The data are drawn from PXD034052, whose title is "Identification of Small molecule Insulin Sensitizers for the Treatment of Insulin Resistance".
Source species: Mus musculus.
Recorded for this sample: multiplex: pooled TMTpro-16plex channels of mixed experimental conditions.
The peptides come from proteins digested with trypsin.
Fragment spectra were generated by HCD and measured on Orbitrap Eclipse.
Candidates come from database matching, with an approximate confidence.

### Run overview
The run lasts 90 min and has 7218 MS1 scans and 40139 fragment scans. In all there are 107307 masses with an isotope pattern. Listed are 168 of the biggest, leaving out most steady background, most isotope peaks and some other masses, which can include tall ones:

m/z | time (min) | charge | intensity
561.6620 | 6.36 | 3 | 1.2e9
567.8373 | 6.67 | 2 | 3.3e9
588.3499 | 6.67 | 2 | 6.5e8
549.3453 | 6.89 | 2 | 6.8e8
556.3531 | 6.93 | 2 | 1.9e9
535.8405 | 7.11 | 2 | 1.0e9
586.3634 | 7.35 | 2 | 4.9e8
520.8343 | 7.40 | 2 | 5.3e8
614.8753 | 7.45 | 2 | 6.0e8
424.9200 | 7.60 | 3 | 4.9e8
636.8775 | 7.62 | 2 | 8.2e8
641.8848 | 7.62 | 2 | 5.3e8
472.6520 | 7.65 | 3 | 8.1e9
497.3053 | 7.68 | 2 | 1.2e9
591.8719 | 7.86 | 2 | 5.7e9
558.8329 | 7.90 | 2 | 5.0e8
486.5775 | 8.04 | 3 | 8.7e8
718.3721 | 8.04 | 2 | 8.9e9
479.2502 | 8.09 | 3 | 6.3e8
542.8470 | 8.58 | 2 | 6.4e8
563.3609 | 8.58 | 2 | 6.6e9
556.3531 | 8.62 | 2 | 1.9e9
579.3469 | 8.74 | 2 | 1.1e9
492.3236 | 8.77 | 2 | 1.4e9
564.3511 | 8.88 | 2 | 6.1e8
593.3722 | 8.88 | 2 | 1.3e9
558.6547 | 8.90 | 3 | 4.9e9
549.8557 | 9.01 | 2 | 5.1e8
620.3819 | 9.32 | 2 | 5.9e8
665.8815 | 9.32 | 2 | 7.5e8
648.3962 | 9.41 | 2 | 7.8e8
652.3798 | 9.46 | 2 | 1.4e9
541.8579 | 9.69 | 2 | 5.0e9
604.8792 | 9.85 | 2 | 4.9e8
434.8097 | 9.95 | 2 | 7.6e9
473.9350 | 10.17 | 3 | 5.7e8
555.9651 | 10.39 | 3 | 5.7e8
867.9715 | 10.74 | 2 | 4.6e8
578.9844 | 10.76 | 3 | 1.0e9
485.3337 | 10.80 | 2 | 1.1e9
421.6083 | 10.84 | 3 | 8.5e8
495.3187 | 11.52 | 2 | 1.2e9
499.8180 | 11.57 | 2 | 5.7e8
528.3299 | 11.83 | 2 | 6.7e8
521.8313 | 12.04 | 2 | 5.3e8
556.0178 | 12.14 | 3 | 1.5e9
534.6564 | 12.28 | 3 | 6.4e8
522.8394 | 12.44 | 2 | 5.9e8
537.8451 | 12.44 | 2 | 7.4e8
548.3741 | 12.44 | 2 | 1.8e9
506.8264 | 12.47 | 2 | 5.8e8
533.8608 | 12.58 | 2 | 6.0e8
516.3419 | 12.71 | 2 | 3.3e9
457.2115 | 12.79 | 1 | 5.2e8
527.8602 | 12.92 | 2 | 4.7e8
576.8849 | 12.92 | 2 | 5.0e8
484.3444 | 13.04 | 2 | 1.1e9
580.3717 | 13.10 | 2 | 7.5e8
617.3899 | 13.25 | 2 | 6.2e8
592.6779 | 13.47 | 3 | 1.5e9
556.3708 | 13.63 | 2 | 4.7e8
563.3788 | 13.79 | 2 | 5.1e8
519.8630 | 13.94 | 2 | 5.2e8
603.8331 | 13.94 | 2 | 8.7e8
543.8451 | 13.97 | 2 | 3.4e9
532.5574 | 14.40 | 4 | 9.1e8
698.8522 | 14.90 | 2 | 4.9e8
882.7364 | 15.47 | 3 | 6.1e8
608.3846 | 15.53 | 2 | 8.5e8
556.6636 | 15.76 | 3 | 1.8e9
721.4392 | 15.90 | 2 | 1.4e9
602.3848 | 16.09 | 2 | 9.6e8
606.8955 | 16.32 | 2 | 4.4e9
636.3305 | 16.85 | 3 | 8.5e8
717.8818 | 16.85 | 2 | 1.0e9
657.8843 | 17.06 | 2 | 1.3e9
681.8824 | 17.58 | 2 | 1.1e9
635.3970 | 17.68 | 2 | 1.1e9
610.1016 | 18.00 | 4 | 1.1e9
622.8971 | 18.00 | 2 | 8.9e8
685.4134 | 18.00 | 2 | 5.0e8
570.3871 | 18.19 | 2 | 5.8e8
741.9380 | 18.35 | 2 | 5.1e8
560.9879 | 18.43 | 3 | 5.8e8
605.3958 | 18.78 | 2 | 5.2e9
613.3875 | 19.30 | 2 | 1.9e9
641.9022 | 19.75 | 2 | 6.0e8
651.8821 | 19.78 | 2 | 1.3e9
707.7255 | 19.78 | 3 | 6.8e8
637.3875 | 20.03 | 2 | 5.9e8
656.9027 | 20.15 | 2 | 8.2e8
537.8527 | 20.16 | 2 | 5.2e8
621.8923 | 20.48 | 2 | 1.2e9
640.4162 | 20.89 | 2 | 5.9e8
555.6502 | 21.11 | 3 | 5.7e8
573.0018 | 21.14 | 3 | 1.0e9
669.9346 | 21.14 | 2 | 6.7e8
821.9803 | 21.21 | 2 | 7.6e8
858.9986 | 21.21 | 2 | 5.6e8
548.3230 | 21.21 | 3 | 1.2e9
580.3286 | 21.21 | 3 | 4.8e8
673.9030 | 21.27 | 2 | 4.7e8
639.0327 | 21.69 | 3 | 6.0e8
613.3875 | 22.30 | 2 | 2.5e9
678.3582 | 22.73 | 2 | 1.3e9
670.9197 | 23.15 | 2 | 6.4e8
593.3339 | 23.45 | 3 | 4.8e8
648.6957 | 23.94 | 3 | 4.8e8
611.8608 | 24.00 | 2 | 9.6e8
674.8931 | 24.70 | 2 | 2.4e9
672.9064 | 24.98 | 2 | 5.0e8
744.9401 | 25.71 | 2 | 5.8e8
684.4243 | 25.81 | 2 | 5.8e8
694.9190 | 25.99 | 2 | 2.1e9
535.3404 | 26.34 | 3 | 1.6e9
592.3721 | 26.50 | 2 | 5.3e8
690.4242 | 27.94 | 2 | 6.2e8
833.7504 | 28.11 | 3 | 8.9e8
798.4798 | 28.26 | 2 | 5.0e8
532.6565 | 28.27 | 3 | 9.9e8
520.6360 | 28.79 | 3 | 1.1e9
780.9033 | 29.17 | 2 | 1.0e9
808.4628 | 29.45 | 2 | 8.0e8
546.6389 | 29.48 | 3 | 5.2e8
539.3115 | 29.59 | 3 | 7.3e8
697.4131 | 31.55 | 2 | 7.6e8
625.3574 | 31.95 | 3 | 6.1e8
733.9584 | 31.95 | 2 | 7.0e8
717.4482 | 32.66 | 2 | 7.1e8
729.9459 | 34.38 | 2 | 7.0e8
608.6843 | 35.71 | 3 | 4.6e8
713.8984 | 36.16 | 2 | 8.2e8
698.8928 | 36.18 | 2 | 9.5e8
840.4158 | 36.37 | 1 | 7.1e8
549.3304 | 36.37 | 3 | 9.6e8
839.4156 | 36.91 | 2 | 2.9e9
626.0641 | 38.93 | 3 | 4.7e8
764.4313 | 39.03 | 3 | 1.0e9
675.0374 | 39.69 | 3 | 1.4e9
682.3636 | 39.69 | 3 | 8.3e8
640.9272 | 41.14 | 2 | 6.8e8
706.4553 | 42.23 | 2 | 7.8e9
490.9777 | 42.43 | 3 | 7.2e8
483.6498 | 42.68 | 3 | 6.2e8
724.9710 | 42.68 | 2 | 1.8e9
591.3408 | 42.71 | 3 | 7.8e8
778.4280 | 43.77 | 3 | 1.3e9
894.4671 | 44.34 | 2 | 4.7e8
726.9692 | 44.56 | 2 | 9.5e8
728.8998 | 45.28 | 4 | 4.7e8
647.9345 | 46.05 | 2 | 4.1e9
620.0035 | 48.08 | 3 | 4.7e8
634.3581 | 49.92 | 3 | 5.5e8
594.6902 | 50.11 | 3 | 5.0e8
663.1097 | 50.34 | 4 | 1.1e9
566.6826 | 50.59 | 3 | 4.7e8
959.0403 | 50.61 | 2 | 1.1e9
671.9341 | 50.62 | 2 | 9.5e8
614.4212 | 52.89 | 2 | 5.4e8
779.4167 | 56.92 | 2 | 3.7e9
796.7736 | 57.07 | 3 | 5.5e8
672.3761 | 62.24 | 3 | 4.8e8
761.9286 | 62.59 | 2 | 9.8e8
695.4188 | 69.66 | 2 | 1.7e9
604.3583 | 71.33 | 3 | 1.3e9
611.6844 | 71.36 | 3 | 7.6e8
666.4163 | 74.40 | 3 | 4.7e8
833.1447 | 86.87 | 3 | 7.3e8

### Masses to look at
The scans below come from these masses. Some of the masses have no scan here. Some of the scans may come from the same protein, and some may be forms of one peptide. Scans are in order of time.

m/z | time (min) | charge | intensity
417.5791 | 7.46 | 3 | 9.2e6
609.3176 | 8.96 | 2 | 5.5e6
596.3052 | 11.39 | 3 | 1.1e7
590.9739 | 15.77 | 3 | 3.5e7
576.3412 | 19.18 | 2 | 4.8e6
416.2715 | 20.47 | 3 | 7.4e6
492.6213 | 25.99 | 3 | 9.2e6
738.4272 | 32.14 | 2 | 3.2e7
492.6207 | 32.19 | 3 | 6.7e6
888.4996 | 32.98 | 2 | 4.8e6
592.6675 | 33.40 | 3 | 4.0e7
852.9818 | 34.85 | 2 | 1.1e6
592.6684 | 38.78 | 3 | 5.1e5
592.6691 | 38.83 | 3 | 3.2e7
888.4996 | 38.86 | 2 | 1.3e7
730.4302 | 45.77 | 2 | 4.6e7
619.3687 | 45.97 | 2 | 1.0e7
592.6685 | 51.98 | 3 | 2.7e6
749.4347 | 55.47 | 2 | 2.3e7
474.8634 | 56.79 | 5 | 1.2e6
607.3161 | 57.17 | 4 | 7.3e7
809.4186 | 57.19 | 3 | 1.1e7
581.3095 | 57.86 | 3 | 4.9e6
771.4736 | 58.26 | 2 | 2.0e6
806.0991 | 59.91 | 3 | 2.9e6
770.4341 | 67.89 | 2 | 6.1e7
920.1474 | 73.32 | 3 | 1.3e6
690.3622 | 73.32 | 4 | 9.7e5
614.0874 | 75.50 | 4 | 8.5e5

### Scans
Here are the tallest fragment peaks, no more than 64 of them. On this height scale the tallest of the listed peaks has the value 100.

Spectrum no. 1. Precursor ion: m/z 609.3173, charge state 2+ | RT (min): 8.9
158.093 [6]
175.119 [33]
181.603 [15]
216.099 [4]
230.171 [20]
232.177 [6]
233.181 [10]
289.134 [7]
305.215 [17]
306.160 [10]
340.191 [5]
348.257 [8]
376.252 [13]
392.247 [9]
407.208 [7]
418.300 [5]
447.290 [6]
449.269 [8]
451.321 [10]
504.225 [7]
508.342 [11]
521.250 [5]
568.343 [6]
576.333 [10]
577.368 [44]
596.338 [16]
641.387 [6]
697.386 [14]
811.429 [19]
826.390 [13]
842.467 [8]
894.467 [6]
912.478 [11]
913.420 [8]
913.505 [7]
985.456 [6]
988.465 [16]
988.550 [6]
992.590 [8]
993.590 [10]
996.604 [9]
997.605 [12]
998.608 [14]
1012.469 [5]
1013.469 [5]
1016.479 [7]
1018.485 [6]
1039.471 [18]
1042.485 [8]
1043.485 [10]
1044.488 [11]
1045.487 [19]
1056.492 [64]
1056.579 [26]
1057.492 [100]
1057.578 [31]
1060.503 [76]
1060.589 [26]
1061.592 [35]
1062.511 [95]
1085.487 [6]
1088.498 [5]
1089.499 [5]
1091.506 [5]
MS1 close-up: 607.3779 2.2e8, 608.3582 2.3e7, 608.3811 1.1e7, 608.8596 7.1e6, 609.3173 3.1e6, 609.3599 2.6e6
Peptide call: (tmtpro)-SGFTNTMR
Confidence in the match: near certain
From: Pyruvate kinase PKM (Pkm, P52480)
Ions assigned: 175.119 is y1 | 811.429 is b5 | 305.215 is whole tag | 596.338 is b3 | 697.386 is b4 | 826.390 is y7 | 912.478 is b6 | 306.160 is y2 | 392.247 is b1 | 449.269 is b2 | 504.225 is y4-NH3 | 289.134 is y2-NH3 | 407.208 is y3 | 568.343 is a3 | 158.093 is y1-NH3 | 894.467 is b6-H2O | 521.250 is y4

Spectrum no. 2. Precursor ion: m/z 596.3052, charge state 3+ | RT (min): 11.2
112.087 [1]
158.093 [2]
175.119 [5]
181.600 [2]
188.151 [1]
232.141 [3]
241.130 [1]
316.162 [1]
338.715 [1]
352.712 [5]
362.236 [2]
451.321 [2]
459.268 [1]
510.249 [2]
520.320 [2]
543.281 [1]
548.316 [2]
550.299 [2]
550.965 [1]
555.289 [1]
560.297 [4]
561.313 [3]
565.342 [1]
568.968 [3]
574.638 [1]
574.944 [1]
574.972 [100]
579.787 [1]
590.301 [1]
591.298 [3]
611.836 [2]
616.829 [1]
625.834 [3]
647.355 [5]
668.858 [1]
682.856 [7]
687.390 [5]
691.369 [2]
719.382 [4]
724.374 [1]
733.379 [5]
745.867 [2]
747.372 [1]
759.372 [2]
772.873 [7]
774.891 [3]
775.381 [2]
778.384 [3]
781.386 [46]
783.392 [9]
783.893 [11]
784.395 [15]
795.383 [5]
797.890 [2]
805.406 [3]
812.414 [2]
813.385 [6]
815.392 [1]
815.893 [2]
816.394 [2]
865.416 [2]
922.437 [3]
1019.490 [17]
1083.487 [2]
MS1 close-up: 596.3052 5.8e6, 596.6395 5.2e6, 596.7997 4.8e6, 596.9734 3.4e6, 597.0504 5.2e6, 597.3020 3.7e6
Peptide call: (tmtpro)-GWRPGSGFTNTM(ox)R
Confidence in the match: likely
From: Pyruvate kinase PKM (Pkm, P52480), if the peptide is right
Ions assigned: 574.972 is p-CH4SO+++ | 1019.490 is y10-CH4SO | 682.856 is b10++ | 175.119 is y1 | 687.390 is b3-NH3 | 352.712 is b3++ | 733.379 is b11++ | 625.834 is b9++ | 922.437 is y9-CH4SO | 778.384 is y7-CH4SO | 548.316 is b2 | 865.416 is y8-CH4SO | 520.320 is a2 | 1083.487 is y10 | 362.236 is b1 | 797.890 is b12-H2O++ | 158.093 is y1-NH3 | 724.374 is b11-H2O++ | 590.301 is p-H2O+++ | 616.829 is b9-H2O++ | 112.087 is imm(R-NH3)

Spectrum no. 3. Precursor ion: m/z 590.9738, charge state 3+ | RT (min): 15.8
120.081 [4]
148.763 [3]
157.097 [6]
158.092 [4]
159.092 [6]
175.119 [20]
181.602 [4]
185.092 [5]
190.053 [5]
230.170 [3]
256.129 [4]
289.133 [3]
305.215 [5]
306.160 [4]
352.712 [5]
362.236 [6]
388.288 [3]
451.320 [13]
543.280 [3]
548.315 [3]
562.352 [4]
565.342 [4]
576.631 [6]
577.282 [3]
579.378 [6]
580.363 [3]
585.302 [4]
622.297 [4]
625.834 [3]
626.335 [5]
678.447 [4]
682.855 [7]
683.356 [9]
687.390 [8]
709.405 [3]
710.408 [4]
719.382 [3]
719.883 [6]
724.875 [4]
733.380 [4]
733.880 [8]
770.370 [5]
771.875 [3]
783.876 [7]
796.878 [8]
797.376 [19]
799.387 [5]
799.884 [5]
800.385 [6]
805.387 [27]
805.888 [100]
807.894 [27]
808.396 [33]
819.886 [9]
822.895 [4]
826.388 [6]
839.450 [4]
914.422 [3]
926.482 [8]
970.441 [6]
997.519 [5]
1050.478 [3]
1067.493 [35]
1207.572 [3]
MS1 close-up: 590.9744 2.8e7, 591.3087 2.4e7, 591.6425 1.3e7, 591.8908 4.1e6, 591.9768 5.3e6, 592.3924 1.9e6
Compared with scan 1, this peptide measures about 553.28 Da heavier. Recurring here: that scan's y1, y2 and y7.
Peptide call: (tmtpro)-GWRPGSGFTNTMR
Confidence in the match: near certain
From: Pyruvate kinase PKM (Pkm, P52480)
Ions assigned: 1067.493 is y10 | 175.119 is y1 | 683.356 is b10++ isotope | 687.390 is b3-NH3 | 682.855 is b10++ | 826.388 is y7 | 970.441 is y9 | 159.092 is imm(W) | 362.236 is b1 | 352.712 is b3++ | 305.215 is whole tag | 626.335 is b9++ isotope | 158.092 is y1-NH3 | 585.302 is p-NH3+++ | 733.380 is b11++ | 120.081 is imm(F) | 306.160 is y2 | 622.297 is y5 | 289.133 is y2-NH3 | 625.834 is b9++ | 548.315 is b2

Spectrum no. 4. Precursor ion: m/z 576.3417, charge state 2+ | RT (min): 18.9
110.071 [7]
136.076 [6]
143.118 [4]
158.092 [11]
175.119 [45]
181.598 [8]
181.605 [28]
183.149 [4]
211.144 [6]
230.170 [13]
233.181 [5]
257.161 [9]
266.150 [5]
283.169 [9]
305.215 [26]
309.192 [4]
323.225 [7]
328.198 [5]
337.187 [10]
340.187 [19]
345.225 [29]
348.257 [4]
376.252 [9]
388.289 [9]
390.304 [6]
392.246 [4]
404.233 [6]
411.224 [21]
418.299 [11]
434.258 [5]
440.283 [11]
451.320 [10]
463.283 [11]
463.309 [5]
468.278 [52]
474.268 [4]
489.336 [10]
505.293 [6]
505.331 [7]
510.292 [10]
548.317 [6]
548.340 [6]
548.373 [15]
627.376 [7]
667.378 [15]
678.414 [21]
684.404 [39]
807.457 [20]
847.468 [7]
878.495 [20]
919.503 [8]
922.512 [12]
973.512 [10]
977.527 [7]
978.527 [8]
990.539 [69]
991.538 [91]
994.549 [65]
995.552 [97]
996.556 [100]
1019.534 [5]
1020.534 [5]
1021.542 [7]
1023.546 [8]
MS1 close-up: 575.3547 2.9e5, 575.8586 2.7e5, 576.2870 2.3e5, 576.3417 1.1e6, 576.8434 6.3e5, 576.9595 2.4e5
Peptide call: (tmtpro)-YPLEAVR
Confidence in the match: near certain
From: Pyruvate kinase PKM (Pkm, P52480)
Ions assigned: 468.278 is b1 | 175.119 is y1 | 684.404 is y6 | 345.225 is y3 | 305.215 is whole tag | 678.414 is b3 | 411.224 is internal-PLEA | 878.495 is b5 | 807.457 is b4 | 340.187 is internal-PLE | 667.378 is y6-NH3 | 158.092 is y1-NH3 | 440.283 is a1 | 510.292 is internal-PLEAV | 257.161 is y2-NH3 | 136.076 is imm(Y) | 328.198 is y3-NH3 | 474.268 is y4

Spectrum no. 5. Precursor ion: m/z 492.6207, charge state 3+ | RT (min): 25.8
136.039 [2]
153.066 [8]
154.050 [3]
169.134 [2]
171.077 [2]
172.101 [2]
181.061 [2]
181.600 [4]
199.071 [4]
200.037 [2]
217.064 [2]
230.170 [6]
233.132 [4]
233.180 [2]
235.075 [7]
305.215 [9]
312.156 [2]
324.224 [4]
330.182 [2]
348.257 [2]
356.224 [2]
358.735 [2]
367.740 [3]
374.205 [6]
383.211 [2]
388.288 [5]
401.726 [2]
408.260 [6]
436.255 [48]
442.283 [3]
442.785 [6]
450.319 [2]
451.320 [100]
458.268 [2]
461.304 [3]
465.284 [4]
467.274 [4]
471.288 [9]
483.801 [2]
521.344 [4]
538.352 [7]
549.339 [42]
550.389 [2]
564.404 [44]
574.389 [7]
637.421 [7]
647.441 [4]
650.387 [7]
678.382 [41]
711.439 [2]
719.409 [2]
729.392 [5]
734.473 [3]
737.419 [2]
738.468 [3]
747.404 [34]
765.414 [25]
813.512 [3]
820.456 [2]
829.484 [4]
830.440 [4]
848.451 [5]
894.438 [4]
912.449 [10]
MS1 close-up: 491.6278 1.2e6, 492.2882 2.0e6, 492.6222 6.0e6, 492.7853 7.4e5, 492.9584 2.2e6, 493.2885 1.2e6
Peptide call: (tmtpro)-MLESM(ox)IK(tmtpro)
Confidence in the match: near certain
From: Pyruvate kinase PKM (Pkm, P52480)
Ions assigned: 451.320 is y1 | 436.255 is b1 | 564.404 is y2 | 549.339 is b2 | 678.382 is b3 | 747.404 is b4-H2O | 765.414 is b4 | 912.449 is b5 | 471.288 is p-CH4SO+++ | 305.215 is whole tag | 650.387 is a3 | 235.075 is internal-SM(ox) | 408.260 is a1 | 848.451 is b5-CH4SO | 324.224 is y3-CH4SO++ | 894.438 is b5-H2O | 521.344 is a2 | 647.441 is y3-CH4SO | 734.473 is y4-CH4SO | 737.419 is a4 | 217.064 is internal-SM(ox)-H2O | 711.439 is y3 | 356.224 is y3++

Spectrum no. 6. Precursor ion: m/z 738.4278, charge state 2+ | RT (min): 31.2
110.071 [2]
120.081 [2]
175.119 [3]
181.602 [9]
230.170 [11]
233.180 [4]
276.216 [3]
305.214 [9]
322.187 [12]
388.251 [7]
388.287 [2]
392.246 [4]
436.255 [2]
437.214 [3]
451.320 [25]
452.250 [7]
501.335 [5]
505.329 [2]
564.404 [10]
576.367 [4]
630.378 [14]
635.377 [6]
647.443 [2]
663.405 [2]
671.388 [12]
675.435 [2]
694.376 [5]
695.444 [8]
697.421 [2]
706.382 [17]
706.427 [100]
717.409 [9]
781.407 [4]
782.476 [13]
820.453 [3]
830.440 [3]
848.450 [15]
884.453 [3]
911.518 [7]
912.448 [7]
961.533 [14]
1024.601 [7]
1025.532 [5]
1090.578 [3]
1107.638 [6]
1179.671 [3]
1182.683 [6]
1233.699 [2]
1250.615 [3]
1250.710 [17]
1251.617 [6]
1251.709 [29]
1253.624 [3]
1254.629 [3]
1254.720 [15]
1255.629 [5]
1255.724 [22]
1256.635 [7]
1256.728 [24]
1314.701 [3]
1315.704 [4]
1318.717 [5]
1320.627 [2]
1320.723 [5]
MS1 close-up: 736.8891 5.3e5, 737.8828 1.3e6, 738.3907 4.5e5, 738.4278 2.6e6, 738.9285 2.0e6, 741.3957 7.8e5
Same neutral mass as scan 5, in a different charge state, but 5 min later. A modification may sit on another residue here, which would move the fragments between the two sites. Recurring here: scan 5's b5, y1 and y2.
Peptide call: (tmtpro)-M(ox)LESMIK(tmtpro)
Confidence in the match: near certain
From: Pyruvate kinase PKM (Pkm, P52480)
Ions assigned: 706.427 is p-CH4SO++ | 451.320 is y1 | 848.450 is b5-CH4SO | 630.378 is b3-CH4SO | 961.533 is b6-CH4SO | 782.476 is y4 | 564.404 is y2 | 305.214 is whole tag | 717.409 is b4-CH4SO | 695.444 is y3 | 1024.601 is y6 | 911.518 is y5 | 912.448 is b5 | 452.250 is b1 | 1025.532 is b6 | 501.335 is b2-CH4SO | 694.376 is b3 | 781.407 is b4 | 884.453 is a5

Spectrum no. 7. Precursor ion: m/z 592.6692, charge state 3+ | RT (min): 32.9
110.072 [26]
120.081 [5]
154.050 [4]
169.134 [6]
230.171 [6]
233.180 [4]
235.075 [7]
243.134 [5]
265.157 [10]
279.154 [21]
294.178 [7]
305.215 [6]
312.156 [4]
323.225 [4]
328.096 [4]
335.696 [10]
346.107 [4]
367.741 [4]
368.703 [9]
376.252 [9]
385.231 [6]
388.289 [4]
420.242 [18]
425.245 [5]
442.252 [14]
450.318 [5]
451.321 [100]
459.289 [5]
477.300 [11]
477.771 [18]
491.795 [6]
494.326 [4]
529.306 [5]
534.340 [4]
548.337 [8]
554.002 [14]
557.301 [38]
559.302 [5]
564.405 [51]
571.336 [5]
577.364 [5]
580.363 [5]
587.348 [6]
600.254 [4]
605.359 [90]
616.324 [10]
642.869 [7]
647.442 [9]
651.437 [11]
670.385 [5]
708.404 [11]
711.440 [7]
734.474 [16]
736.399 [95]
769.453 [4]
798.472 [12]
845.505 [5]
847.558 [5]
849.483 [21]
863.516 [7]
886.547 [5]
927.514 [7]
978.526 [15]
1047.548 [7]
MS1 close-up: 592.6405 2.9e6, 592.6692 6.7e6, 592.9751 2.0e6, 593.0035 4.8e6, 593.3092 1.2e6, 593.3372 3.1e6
Against scan 5, this peptide measures about 300.15 Da heavier. Recurring here: scan 5's y1, y2 and y3. Shifted by that mass: that scan's b1 to 736.399 (b4 here), b2 to 849.483 (b5 here), b3 to 978.526 (b6 here).
Peptide call: (tmtpro)-ATQMLESM(ox)IK(tmtpro)
Confidence in the match: near certain
From: Pyruvate kinase PKM (Pkm, P52480)
Ions assigned: 451.321 is y1 | 736.399 is b4 | 605.359 is b3 | 564.405 is y2 | 849.483 is b5 | 734.474 is y4-CH4SO | 978.526 is b6 | 798.472 is y4 | 708.404 is a4 | 477.300 is b2 | 647.442 is y3-CH4SO | 376.252 is b1 | 711.440 is y3 | 863.516 is y5-CH4SO | 927.514 is y5 | 1047.548 is b7-H2O | 235.075 is internal-SM(ox) | 587.348 is b3-H2O | 305.215 is whole tag | 577.364 is a3 | 459.289 is b2-H2O | 571.336 is p-CH4SO+++ | 243.134 is internal-LE

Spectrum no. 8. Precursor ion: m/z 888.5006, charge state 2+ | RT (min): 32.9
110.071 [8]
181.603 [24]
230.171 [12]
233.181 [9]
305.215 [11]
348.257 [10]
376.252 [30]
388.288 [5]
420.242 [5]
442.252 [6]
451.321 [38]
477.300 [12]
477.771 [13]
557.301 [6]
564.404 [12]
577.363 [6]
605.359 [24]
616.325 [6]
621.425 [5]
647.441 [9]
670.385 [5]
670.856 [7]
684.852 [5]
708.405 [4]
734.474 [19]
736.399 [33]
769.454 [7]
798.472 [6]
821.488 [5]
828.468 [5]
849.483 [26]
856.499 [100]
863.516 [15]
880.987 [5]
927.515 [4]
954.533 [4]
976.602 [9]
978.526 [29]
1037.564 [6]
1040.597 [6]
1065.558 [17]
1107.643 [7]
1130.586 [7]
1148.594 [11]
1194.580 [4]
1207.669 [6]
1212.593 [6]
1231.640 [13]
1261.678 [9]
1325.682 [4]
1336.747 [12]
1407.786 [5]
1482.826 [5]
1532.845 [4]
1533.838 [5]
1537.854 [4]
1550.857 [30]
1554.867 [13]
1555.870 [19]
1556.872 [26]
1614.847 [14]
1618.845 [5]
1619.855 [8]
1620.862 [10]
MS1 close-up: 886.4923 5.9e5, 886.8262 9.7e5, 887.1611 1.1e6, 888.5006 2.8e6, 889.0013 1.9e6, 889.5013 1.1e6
The same neutral mass as scan 7, at another charge and at about the same time. Shared peaks include that scan's b3, b4, b5, b6, y1, y2, y4 and y5.
Peptide call: (tmtpro)-ATQMLESM(ox)IK(tmtpro)
Confidence in the match: near certain
From: Pyruvate kinase PKM (Pkm, P52480)
Ions assigned: 856.499 is p-CH4SO++ | 451.321 is y1 | 736.399 is b4 | 376.252 is b1 | 978.526 is b6 | 849.483 is b5 | 605.359 is b3 | 734.474 is y4-CH4SO | 1065.558 is b7 | 863.516 is y5-CH4SO | 477.300 is b2 | 564.404 is y2 | 1336.747 is y9-CH4SO | 305.215 is whole tag | 1148.594 is b8-CH4SO | 348.257 is a1 | 1261.678 is b9-CH4SO | 976.602 is y6-CH4SO | 647.441 is y3-CH4SO | 1107.643 is y7-CH4SO | 1037.564 is a7 | 1212.593 is b8 | 798.472 is y4 | 1040.597 is y6 | 577.363 is a3 | 821.488 is a5 | 1325.682 is b9 | 708.405 is a4 | 927.515 is y5 | 1194.580 is b8-H2O

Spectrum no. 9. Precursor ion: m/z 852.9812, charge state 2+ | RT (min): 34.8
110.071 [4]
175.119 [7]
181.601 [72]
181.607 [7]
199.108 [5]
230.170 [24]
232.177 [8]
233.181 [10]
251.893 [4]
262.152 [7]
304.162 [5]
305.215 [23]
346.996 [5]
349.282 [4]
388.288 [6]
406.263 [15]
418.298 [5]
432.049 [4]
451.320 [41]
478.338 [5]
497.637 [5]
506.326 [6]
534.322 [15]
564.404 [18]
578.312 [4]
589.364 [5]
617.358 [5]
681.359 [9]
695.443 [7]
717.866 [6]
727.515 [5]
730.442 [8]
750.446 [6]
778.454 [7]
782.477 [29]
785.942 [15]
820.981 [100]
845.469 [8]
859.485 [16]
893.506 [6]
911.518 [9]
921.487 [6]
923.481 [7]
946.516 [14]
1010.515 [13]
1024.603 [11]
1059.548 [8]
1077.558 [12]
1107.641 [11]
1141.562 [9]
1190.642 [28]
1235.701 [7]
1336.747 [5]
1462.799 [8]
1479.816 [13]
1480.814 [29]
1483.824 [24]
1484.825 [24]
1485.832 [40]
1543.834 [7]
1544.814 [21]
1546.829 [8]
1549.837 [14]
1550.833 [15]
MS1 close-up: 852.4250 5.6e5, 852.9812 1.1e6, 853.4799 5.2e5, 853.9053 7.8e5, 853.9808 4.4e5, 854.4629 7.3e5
Relative to scan 7, this peptide measures about 71.04 Da lighter. Shared peaks include scan 7's y1 and y2. Moved by the same mass: that scan's b2 to 406.263 (b1 here), b3 to 534.322 (b2 here).
Peptide call: (tmtpro)-TQM(ox)LESMIK(tmtpro)
Confidence in the match: near certain
From: Pyruvate kinase PKM (Pkm, P52480)
Ions assigned: 820.981 is p-CH4SO++ | 451.320 is y1 | 782.477 is y4 | 1190.642 is b8-CH4SO | 305.215 is whole tag | 564.404 is y2 | 859.485 is b5-CH4SO | 406.263 is b1 | 534.322 is b2 | 946.516 is b6-CH4SO | 1010.515 is b6 | 1077.558 is b7-CH4SO | 1024.603 is y6 | 1107.641 is y7-CH4SO | 681.359 is b3 | 1141.562 is b7 | 911.518 is y5 | 730.442 is b4-CH4SO | 923.481 is b5 | 1235.701 is y8-CH4SO | 695.443 is y3 | 893.506 is y5-H2O | 506.326 is a2 | 617.358 is b3-CH4SO

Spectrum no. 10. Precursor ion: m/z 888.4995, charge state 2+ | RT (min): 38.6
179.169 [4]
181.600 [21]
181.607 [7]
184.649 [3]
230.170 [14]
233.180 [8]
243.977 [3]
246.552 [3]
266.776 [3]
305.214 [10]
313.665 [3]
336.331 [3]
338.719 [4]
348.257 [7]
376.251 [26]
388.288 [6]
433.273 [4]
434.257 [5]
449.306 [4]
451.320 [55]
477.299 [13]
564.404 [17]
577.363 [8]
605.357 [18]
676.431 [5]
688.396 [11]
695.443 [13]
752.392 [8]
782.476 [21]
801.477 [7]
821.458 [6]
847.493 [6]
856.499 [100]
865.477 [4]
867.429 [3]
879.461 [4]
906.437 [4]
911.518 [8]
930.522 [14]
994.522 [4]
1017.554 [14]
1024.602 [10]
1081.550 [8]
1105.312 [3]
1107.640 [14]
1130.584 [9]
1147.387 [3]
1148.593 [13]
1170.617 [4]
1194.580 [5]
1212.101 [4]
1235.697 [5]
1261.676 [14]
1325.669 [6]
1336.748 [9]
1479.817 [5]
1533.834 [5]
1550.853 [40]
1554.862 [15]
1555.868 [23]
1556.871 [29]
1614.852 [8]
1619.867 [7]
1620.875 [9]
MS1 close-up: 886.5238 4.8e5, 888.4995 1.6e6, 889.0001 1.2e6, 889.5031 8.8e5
Same neutral mass as scan 7, in a different charge state, but 6 min later. A modification may sit on another residue here, which would move the fragments between the two sites. The peaks in common include scan 7's b1, b2, b3, y1 and y2.
Peptide call: (tmtpro)-ATQM(ox)LESMIK(tmtpro)
Confidence in the match: near certain
From: Pyruvate kinase PKM (Pkm, P52480)
Ions assigned: 856.499 is p-CH4SO++ | 451.320 is y1 | 376.251 is b1 | 782.476 is y4 | 605.357 is b3 | 564.404 is y2 | 1107.640 is y7-CH4SO | 930.522 is b6-CH4SO | 1017.554 is b7-CH4SO | 1261.676 is b9-CH4SO | 1148.593 is b8-CH4SO | 477.299 is b2 | 695.443 is y3 | 688.396 is b4-CH4SO | 305.214 is whole tag | 1024.602 is y6 | 1336.748 is y9-CH4SO | 577.363 is a3 | 752.392 is b4 | 911.518 is y5 | 1081.550 is b7 | 348.257 is a1 | 801.477 is b5-CH4SO | 1325.669 is b9 | 1194.580 is b8-H2O | 1235.697 is y8-CH4SO | 865.477 is b5 | 994.522 is b6 | 449.306 is a2

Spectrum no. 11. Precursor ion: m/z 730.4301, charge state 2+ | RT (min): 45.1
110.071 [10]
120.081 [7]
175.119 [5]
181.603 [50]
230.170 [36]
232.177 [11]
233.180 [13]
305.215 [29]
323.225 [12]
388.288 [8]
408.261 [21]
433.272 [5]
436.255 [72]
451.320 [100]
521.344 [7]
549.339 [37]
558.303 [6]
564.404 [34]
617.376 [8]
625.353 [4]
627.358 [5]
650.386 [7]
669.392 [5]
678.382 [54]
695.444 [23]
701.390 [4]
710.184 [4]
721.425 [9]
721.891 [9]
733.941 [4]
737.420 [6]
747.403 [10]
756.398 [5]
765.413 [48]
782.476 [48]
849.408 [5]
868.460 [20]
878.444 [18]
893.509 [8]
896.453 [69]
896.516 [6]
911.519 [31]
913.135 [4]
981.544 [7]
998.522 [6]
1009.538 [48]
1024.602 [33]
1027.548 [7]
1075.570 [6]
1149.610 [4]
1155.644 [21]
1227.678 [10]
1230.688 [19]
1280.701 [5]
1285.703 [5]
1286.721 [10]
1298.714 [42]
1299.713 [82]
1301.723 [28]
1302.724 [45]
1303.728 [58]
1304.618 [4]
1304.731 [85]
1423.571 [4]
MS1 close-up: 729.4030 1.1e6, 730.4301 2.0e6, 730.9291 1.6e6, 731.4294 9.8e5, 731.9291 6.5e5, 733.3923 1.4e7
Compared with scan 5, this peptide measures about 15.99 Da lighter. Recurring here: scan 5's b1, b2, b3, b4, y1 and y2. Moved by the same mass: scan 5's b5 to 896.453, y3 to 695.444.
Peptide call: (tmtpro)-MLESMIK(tmtpro)
Confidence in the match: near certain
From: Pyruvate kinase PKM (Pkm, P52480)
Ions assigned: 451.320 is y1 | 436.255 is b1 | 896.453 is b5 | 678.382 is b3 | 1009.538 is b6 | 782.476 is y4 | 765.413 is b4 | 549.339 is b2 | 564.404 is y2 | 1024.602 is y6 | 911.519 is y5 | 305.215 is whole tag | 695.444 is y3 | 408.261 is a1 | 868.460 is a5 | 878.444 is b5-H2O | 747.403 is b4-H2O | 721.425 is p-H2O++ | 893.509 is y5-H2O | 521.344 is a2 | 650.386 is a3 | 981.544 is a6 | 737.420 is a4

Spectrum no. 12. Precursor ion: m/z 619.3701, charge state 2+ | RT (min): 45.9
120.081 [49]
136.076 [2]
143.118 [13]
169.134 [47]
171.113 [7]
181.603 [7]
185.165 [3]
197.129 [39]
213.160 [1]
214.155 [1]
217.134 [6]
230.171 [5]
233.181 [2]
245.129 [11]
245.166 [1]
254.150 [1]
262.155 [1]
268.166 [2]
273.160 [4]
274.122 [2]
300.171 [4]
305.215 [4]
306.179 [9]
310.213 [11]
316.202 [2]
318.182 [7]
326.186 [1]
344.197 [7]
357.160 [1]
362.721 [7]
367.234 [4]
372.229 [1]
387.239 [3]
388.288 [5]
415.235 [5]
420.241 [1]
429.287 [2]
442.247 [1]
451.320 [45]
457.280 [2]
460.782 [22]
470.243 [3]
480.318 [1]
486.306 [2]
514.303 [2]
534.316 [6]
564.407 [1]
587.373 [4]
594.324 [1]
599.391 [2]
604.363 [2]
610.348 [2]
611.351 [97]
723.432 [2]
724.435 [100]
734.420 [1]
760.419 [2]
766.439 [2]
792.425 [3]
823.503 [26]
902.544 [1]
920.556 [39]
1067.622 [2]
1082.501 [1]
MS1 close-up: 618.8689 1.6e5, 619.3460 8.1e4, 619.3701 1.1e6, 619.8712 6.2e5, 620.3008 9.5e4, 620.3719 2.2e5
Peptide call: GIFPVLC(cam)K(tmtpro)
Confidence in the match: near certain
From: Pyruvate kinase PKM (Pkm, P52480)
Ions assigned: 724.435 is y3 | 611.351 is y2 | 120.081 is imm(F) | 169.134 is internal-PV-CO | 451.320 is y1 | 920.556 is y5 | 197.129 is internal-PV | 823.503 is y4 | 460.782 is y5++ | 143.118 is a2 | 245.129 is internal-FP | 310.213 is internal-PVL | 344.197 is internal-FPV | 171.113 is b2 | 318.182 is b3 | 217.134 is internal-FP-CO | 534.316 is y6++ | 415.235 is b4 | 305.215 is whole tag | 300.171 is b3-H2O | 185.165 is internal-VL-CO | 387.239 is a4 | 470.243 is internal-PVLC(cam) | 457.280 is internal-IFPV | 514.303 is b5 | 274.122 is internal-LC(cam) | 1067.622 is y6 | 486.306 is a5 | 594.324 is y2-NH3 | 213.160 is internal-VL

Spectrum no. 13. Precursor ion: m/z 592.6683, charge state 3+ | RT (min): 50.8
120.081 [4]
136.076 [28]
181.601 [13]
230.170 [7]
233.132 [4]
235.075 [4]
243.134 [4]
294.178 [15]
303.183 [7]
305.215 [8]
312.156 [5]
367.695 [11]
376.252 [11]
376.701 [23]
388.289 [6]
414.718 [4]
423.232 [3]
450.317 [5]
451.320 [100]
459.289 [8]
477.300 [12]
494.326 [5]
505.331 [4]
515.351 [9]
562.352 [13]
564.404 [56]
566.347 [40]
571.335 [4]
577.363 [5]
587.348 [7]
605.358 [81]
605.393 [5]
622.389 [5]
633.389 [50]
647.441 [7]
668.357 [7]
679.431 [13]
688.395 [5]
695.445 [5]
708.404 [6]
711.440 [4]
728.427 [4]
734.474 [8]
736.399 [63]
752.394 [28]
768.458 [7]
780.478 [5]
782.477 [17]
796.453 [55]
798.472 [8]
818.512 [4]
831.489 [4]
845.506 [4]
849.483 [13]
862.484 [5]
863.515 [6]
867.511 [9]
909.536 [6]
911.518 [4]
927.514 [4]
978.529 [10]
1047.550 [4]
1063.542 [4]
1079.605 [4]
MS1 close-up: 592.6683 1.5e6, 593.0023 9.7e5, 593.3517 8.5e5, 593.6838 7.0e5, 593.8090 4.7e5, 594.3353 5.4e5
Same neutral mass as scan 10, at another charge, but 12 min later. A modification may sit on another residue here, which would move the fragments between the two sites. Recurring here: that scan's b1, b2, b3, y1 and y2.
Peptide call: (tmtpro)-ATQMLESM(ox)IK(tmtpro)
Confidence in the match: very likely
From: Pyruvate kinase PKM (Pkm, P52480)
Ions assigned: 451.320 is y1 | 605.358 is b3 | 736.399 is b4 | 564.404 is y2 | 849.483 is b5 | 477.300 is b2 | 376.252 is b1 | 978.529 is b6 | 305.215 is whole tag | 798.472 is y4 | 734.474 is y4-CH4SO | 459.289 is b2-H2O | 587.348 is b3-H2O | 647.441 is y3-CH4SO | 708.404 is a4 | 863.515 is y5-CH4SO | 577.363 is a3 | 235.075 is internal-SM(ox) | 1047.550 is b7-H2O | 927.514 is y5 | 243.134 is internal-LE | 571.335 is p-CH4SO+++ | 711.440 is y3

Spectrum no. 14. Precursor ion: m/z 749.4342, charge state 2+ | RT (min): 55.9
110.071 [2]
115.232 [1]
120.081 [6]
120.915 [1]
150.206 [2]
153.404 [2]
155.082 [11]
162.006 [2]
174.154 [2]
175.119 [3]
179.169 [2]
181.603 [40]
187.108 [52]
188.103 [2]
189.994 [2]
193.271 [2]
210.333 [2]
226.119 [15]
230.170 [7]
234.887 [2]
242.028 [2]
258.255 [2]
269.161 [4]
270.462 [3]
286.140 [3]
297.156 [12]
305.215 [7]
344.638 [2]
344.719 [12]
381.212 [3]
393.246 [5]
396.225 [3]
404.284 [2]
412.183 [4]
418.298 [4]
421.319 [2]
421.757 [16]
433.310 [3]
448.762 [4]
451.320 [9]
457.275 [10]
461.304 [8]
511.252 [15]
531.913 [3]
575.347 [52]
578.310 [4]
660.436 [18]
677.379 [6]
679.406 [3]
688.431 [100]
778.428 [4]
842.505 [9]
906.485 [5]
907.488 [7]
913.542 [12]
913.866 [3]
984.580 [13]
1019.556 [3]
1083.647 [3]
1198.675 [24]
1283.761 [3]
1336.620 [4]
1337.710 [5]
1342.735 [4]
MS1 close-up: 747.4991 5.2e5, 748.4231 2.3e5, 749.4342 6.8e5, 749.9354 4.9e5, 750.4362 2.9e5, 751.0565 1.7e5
Peptide call: (tmtpro)-GVNLPGAAVDLPA
Confidence in the match: near certain
From: Pyruvate kinase PKM (Pkm, P52480)
Ions assigned: 688.431 is b4 | 187.108 is y2 | 575.347 is b3 | 1198.675 is b10 | 660.436 is a4 | 226.119 is internal-PGA | 511.252 is internal-PGAAVD | 984.580 is b8 | 913.542 is b7 | 297.156 is internal-PGAA | 155.082 is internal-PG | 842.505 is b6 | 461.304 is b2 | 305.215 is whole tag | 286.140 is internal-AVD | 433.310 is a2 | 1083.647 is b9 | 396.225 is internal-PGAAV | 1019.556 is y11-H2O

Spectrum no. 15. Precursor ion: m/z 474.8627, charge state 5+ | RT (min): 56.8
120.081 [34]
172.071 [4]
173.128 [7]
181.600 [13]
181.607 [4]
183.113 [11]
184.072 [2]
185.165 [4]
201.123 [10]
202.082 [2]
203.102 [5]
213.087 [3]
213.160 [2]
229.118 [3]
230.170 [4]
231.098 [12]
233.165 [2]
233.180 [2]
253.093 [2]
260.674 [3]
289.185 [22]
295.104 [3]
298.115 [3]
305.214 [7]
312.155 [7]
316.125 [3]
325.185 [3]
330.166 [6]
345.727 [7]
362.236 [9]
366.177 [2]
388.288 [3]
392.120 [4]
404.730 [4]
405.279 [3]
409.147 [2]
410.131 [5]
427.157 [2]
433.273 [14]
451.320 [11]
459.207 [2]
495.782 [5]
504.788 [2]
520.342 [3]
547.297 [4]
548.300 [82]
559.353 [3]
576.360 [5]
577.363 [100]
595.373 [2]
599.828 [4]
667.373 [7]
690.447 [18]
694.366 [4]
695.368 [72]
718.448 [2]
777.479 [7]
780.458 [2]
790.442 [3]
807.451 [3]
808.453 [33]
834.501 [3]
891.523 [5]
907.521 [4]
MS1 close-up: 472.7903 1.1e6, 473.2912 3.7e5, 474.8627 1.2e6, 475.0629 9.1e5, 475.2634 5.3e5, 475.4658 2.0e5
Peptide call: (tmtpro)-GADFLVTEVENGGSLGS(-h2o)K(tmtpro)
Confidence in the match: very likely
From: Pyruvate kinase PKM (Pkm, P52480)
Ions assigned: 577.363 is y3 | 548.300 is b3 | 695.368 is b4 | 120.081 is imm(F) | 808.453 is b5 | 289.185 is y3++ | 690.447 is y4 | 433.273 is b2 | 231.098 is internal-TE | 451.320 is y1 | 183.113 is internal-VT-H2O | 201.123 is internal-VT | 362.236 is b1 | 312.155 is internal-VTE-H2O | 305.214 is whole tag | 777.479 is y5 | 173.128 is internal-VT-CO | 667.373 is a4 | 345.727 is y4++ | 330.166 is internal-VTE | 203.102 is internal-TE-CO | 891.523 is y7 | 907.521 is b6 | 172.071 is internal-NG | 185.165 is internal-LV-CO | 316.125 is internal-NGGS | 790.442 is b5-H2O | 260.674 is y2++ | 229.118 is internal-EV | 520.342 is y2 | 834.501 is y6 | 559.353 is y3-H2O | 213.087 is internal-TE-H2O | 405.279 is a2 | 780.458 is a5 | 202.082 is internal-GGS | 184.072 is internal-GGS-H2O | 213.160 is internal-LV | 459.207 is internal-TEVE

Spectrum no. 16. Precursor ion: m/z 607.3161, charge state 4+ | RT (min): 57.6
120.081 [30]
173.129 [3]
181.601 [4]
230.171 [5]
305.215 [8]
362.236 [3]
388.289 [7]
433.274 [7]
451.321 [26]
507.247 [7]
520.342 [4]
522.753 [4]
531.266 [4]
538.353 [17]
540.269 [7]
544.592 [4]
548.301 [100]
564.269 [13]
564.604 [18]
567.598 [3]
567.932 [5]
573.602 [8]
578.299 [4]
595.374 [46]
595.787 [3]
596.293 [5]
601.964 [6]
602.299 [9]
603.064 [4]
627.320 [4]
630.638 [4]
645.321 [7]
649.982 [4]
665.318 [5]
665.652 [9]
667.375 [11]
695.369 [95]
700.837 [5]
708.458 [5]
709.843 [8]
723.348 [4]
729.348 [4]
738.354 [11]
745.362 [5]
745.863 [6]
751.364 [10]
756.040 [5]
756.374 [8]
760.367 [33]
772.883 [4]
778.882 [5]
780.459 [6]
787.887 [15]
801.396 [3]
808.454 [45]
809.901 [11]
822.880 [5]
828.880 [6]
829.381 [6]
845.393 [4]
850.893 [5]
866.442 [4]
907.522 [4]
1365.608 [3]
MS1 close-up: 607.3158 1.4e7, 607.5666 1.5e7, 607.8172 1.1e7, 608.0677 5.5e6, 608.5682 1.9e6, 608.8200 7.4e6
Compared with scan 15, the neutral mass is about 55.96 Da heavier. Shared peaks include scan 15's b1, b2, b3, b4, b5, b6 and y1.
Peptide call: (tmtpro)-GADFLVTEVENGGSLGSK(tmtpro) and a calcium ion in place of two protons (+37.947 Da), position not fixed by the fragments
Confidence in the match: very likely
From: Pyruvate kinase PKM (Pkm, P52480)
Ions assigned: 548.301 is b3 | 695.369 is b4 | 595.374 is y3 | 808.454 is b5 | 760.367 is y12++ | 120.081 is imm(F) | 451.321 is y1 | 538.353 is y2 | 667.375 is a4 | 809.901 is y13++ | 751.364 is y12-H2O++ | 709.843 is y11++ | 305.215 is whole tag | 433.274 is b2 | 645.321 is y10++ | 780.459 is a5 | 708.458 is y4 | 700.837 is y11-H2O++ | 596.293 is y9++ isotope | 907.522 is b6 | 603.064 is p-NH3++++ | 520.342 is y2-H2O | 866.442 is y14++ | 595.787 is y9++ | 362.236 is b1

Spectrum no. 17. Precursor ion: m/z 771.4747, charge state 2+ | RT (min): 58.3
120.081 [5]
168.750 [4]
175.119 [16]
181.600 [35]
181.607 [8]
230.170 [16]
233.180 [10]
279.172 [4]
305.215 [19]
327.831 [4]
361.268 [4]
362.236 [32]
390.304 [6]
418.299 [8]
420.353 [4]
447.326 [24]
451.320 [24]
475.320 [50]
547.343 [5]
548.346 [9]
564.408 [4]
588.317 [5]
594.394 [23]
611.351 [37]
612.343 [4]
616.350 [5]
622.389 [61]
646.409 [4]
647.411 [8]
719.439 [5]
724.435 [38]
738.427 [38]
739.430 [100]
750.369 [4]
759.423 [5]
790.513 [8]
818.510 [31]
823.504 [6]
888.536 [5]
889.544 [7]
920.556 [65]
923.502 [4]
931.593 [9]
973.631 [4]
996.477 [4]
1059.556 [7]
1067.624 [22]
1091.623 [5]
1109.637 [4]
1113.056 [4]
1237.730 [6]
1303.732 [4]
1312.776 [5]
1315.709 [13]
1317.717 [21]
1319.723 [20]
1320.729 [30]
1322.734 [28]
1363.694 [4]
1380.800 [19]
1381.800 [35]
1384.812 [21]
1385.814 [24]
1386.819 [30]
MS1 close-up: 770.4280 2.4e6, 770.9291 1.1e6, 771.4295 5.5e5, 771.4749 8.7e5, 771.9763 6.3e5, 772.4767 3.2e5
Relative to scan 12, this peptide measures about 304.21 Da heavier. The peaks in common include scan 12's y1, y2, y3, y4, y5 and y6. Moved by the same mass: scan 12's b2 to 475.320, b3 to 622.389, b4 to 719.439, b5 to 818.510.
Peptide call: (tmtpro)-GIFPVLC(cam)K(tmtpro)
Confidence in the match: near certain
From: Pyruvate kinase PKM (Pkm, P52480)
Ions assigned: 920.556 is y5 | 622.389 is b3 | 475.320 is b2 | 724.435 is y3 | 611.351 is y2 | 362.236 is b1 | 818.510 is b5 | 447.326 is a2 | 451.320 is y1 | 594.394 is a3 | 1067.624 is y6 | 305.215 is whole tag | 931.593 is b6 | 790.513 is a5 | 823.504 is y4 | 1091.623 is b7 | 719.439 is b4 | 120.081 is imm(F)

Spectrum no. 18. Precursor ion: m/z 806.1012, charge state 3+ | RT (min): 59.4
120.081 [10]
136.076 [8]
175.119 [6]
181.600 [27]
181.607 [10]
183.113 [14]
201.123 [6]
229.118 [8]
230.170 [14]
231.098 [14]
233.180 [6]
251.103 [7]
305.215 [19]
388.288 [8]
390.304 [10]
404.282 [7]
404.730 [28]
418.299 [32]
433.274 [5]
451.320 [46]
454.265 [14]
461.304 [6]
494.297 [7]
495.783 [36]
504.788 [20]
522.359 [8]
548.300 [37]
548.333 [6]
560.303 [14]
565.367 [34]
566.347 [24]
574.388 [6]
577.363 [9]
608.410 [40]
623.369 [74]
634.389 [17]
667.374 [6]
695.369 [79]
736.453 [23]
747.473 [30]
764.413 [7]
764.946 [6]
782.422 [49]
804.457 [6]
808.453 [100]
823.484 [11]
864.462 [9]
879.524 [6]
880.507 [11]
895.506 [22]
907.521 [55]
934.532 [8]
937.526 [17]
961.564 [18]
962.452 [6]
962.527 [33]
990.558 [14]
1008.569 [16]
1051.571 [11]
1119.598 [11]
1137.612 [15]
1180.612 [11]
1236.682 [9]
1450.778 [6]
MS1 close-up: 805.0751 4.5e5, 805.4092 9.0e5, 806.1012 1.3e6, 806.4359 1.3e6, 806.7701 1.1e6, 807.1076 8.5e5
Relative to scan 16, the neutral mass is about 9.95 Da lighter. Shared peaks include that scan's b2, b3, b4, b5, b6 and y1.
Peptide call: (tmtpro)-GADFLVTEVENGGSLGS(fo)K(tmtpro)
Confidence in the match: very likely
From: Pyruvate kinase PKM (Pkm, P52480)
Ions assigned: 808.453 is b5 | 695.369 is b4 | 623.369 is y3 | 907.521 is b6 | 451.320 is y1 | 548.300 is b3 | 566.347 is y2 | 736.453 is y4 | 305.215 is whole tag | 937.526 is y7 | 1008.569 is b7 | 1137.612 is b8 | 231.098 is internal-TE | 990.558 is b7-H2O | 183.113 is internal-VT-H2O | 823.484 is y5 | 1051.571 is y8 | 1180.612 is y9 | 880.507 is y6 | 1119.598 is b8-H2O | 120.081 is imm(F) | 1236.682 is b9 | 229.118 is internal-EV | 879.524 is a6 | 667.374 is a4 | 548.333 is y2-H2O | 201.123 is internal-VT | 433.274 is b2

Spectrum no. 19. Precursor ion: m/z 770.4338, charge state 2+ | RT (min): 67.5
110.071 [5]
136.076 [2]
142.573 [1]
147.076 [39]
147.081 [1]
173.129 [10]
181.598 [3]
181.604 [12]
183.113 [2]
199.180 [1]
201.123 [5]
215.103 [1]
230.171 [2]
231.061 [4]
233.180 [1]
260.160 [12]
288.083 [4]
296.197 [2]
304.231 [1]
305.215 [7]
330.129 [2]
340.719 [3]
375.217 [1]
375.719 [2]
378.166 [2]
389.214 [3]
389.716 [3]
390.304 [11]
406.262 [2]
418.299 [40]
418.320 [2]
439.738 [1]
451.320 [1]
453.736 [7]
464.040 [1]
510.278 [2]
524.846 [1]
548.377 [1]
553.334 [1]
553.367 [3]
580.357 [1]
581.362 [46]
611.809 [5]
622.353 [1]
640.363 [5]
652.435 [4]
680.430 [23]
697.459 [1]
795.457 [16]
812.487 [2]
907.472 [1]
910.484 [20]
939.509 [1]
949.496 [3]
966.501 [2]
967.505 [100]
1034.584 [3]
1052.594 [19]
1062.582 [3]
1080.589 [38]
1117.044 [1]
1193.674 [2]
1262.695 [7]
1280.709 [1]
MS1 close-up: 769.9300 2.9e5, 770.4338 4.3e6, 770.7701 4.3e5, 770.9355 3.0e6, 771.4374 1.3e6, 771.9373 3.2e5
Peptide call: (tmtpro)-IYVDDGLISLQ
Confidence in the match: near certain
From: Pyruvate kinase PKM (Pkm, P52480)
Ions assigned: 967.505 is b6 | 581.362 is b2 | 418.299 is b1 | 147.076 is y1 | 1080.589 is b7 | 680.430 is b3 | 910.484 is b5 | 1052.594 is a7 | 795.457 is b4 | 260.160 is y2 | 390.304 is a1 | 173.129 is internal-IS-CO | 1262.695 is b9-H2O | 305.215 is whole tag | 201.123 is internal-IS | 288.083 is internal-DDG | 652.435 is a3 | 231.061 is internal-DD | 553.367 is a2 | 949.496 is b6-H2O | 1062.582 is b7-H2O | 330.129 is internal-VDD | 136.076 is imm(Y) | 1193.674 is b8 | 378.166 is internal-YVD | 183.113 is internal-IS-H2O | 939.509 is a6 | 1280.709 is b9 | 215.103 is internal-VD

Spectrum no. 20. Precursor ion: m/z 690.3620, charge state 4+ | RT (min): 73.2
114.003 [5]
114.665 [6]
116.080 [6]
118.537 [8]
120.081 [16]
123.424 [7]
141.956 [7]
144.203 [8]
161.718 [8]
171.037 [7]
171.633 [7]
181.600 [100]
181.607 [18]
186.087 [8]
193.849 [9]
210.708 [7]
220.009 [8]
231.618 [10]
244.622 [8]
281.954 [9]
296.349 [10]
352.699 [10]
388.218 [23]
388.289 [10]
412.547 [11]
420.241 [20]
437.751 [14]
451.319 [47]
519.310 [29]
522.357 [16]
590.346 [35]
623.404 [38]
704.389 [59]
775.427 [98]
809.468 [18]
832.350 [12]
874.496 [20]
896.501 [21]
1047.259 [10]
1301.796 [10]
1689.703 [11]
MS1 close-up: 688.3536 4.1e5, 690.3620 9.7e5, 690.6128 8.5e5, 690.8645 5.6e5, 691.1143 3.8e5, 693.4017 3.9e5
Peptide call: (tmtpro)-DVANAVLDGADC(cam)IMLSGETAK(tmtpro)
Confidence in the match: near certain
From: Pyruvate kinase PKM (Pkm, P52480) (or a close relative)
Ions assigned: 775.427 is b5 | 704.389 is b4 | 451.319 is y1 | 623.404 is y3 | 590.346 is b3 | 519.310 is b2 | 896.501 is y6 | 420.241 is b1 | 874.496 is b6 | 809.468 is y5 | 522.357 is y2 | 186.087 is internal-AN

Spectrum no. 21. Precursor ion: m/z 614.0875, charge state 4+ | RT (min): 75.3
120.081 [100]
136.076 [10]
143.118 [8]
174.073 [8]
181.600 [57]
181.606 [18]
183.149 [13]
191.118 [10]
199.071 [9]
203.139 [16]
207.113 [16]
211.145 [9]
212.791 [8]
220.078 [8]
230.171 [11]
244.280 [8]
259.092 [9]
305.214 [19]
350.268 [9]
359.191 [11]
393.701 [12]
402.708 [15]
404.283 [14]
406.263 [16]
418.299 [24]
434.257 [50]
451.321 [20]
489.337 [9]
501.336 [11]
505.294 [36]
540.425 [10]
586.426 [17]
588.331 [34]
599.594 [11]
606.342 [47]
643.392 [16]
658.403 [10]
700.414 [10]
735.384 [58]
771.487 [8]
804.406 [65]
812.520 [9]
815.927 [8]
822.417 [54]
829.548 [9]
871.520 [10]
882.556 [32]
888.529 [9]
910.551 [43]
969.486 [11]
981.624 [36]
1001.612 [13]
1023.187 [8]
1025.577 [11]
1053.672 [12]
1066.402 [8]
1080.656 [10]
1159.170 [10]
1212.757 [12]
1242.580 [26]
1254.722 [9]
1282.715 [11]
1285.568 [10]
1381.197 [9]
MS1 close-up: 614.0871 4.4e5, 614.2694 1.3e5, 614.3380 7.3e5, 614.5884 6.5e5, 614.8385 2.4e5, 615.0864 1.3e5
Peptide call: (tmtpro)-EATESFASDPILYRPVAVAL
Confidence in the match: near certain
From: Pyruvate kinase PKM (Pkm, P52480)
Ions assigned: 120.081 is imm(F) | 804.406 is b5-H2O | 735.384 is b4 | 822.417 is b5 | 434.257 is b1 | 606.342 is b3 | 505.294 is b2 | 588.331 is b3-H2O | 1242.580 is b9 | 305.214 is whole tag | 203.139 is y2 | 406.263 is a1 | 643.392 is internal-PILYR | 183.149 is internal-PI-CO | 1001.612 is y9 | 969.486 is b6 | 136.076 is imm(Y) | 888.529 is y8 | 211.145 is internal-PI

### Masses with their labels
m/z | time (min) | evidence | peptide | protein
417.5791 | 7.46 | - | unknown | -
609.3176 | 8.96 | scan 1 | (tmtpro)-SGFTNTMR | Pkm
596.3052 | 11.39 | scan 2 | (tmtpro)-GWRPGSGFTNTM(ox)R (uncertain) | Pkm, if the peptide is right
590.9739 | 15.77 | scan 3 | (tmtpro)-GWRPGSGFTNTMR | Pkm
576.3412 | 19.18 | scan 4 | (tmtpro)-YPLEAVR | Pkm
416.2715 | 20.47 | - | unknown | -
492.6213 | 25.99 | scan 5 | (tmtpro)-MLESM(ox)IK(tmtpro) | Pkm
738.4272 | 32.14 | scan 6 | (tmtpro)-M(ox)LESMIK(tmtpro) | Pkm
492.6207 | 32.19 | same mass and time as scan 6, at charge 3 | (tmtpro)-M(ox)LESMIK(tmtpro) | Pkm
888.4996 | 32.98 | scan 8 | (tmtpro)-ATQMLESM(ox)IK(tmtpro) | Pkm
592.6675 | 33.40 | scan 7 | (tmtpro)-ATQMLESM(ox)IK(tmtpro) | Pkm
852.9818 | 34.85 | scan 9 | (tmtpro)-TQM(ox)LESMIK(tmtpro) | Pkm
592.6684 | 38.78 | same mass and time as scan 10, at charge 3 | (tmtpro)-ATQM(ox)LESMIK(tmtpro) | Pkm
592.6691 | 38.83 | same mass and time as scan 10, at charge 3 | (tmtpro)-ATQM(ox)LESMIK(tmtpro) | Pkm
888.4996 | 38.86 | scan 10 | (tmtpro)-ATQM(ox)LESMIK(tmtpro) | Pkm
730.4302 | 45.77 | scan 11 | (tmtpro)-MLESMIK(tmtpro) | Pkm
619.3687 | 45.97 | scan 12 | GIFPVLC(cam)K(tmtpro) | Pkm
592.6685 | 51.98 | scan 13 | (tmtpro)-ATQMLESM(ox)IK(tmtpro) | Pkm
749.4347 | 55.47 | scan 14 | (tmtpro)-GVNLPGAAVDLPA | Pkm
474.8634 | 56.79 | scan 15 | (tmtpro)-GADFLVTEVENGGSLGS(-h2o)K(tmtpro) | Pkm
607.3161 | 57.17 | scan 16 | (tmtpro)-GADFLVTEVENGGSLGSK(tmtpro) and a calcium ion in place of two protons (+37.947 Da), position not fixed by the fragments | Pkm
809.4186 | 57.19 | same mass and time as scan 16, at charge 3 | (tmtpro)-GADFLVTEVENGGSLGSK(tmtpro) with a calcium ion in place of two protons (+37.947 Da); the site is not settled | Pkm
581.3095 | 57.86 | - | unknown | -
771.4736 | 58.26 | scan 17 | (tmtpro)-GIFPVLC(cam)K(tmtpro) | Pkm
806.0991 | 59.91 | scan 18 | (tmtpro)-GADFLVTEVENGGSLGS(fo)K(tmtpro) | Pkm
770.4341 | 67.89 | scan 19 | (tmtpro)-IYVDDGLISLQ | Pkm
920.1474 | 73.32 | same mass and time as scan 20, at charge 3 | (tmtpro)-DVANAVLDGADC(cam)IMLSGETAK(tmtpro) | Pkm (or a close relative)
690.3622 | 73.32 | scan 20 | (tmtpro)-DVANAVLDGADC(cam)IMLSGETAK(tmtpro) | Pkm (or a close relative)
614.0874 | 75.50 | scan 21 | (tmtpro)-EATESFASDPILYRPVAVAL | Pkm

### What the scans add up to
- Scans 1, 3, 4, 5, 6, 7, 8, 9, 10, 11, 12, 13, 14, 15, 16, 17, 18, 19, 20 and 21: 12 peptides of Pyruvate kinase PKM (Pkm, P52480). These scans cover residues 93-112, 174-184, 189-206, 208-220, 327-336, 347-367, 370-376, 468-475 and 514-526 of its 531 residues. 1 of the peptides could also come from a close relative. Scan 2 may belong here too.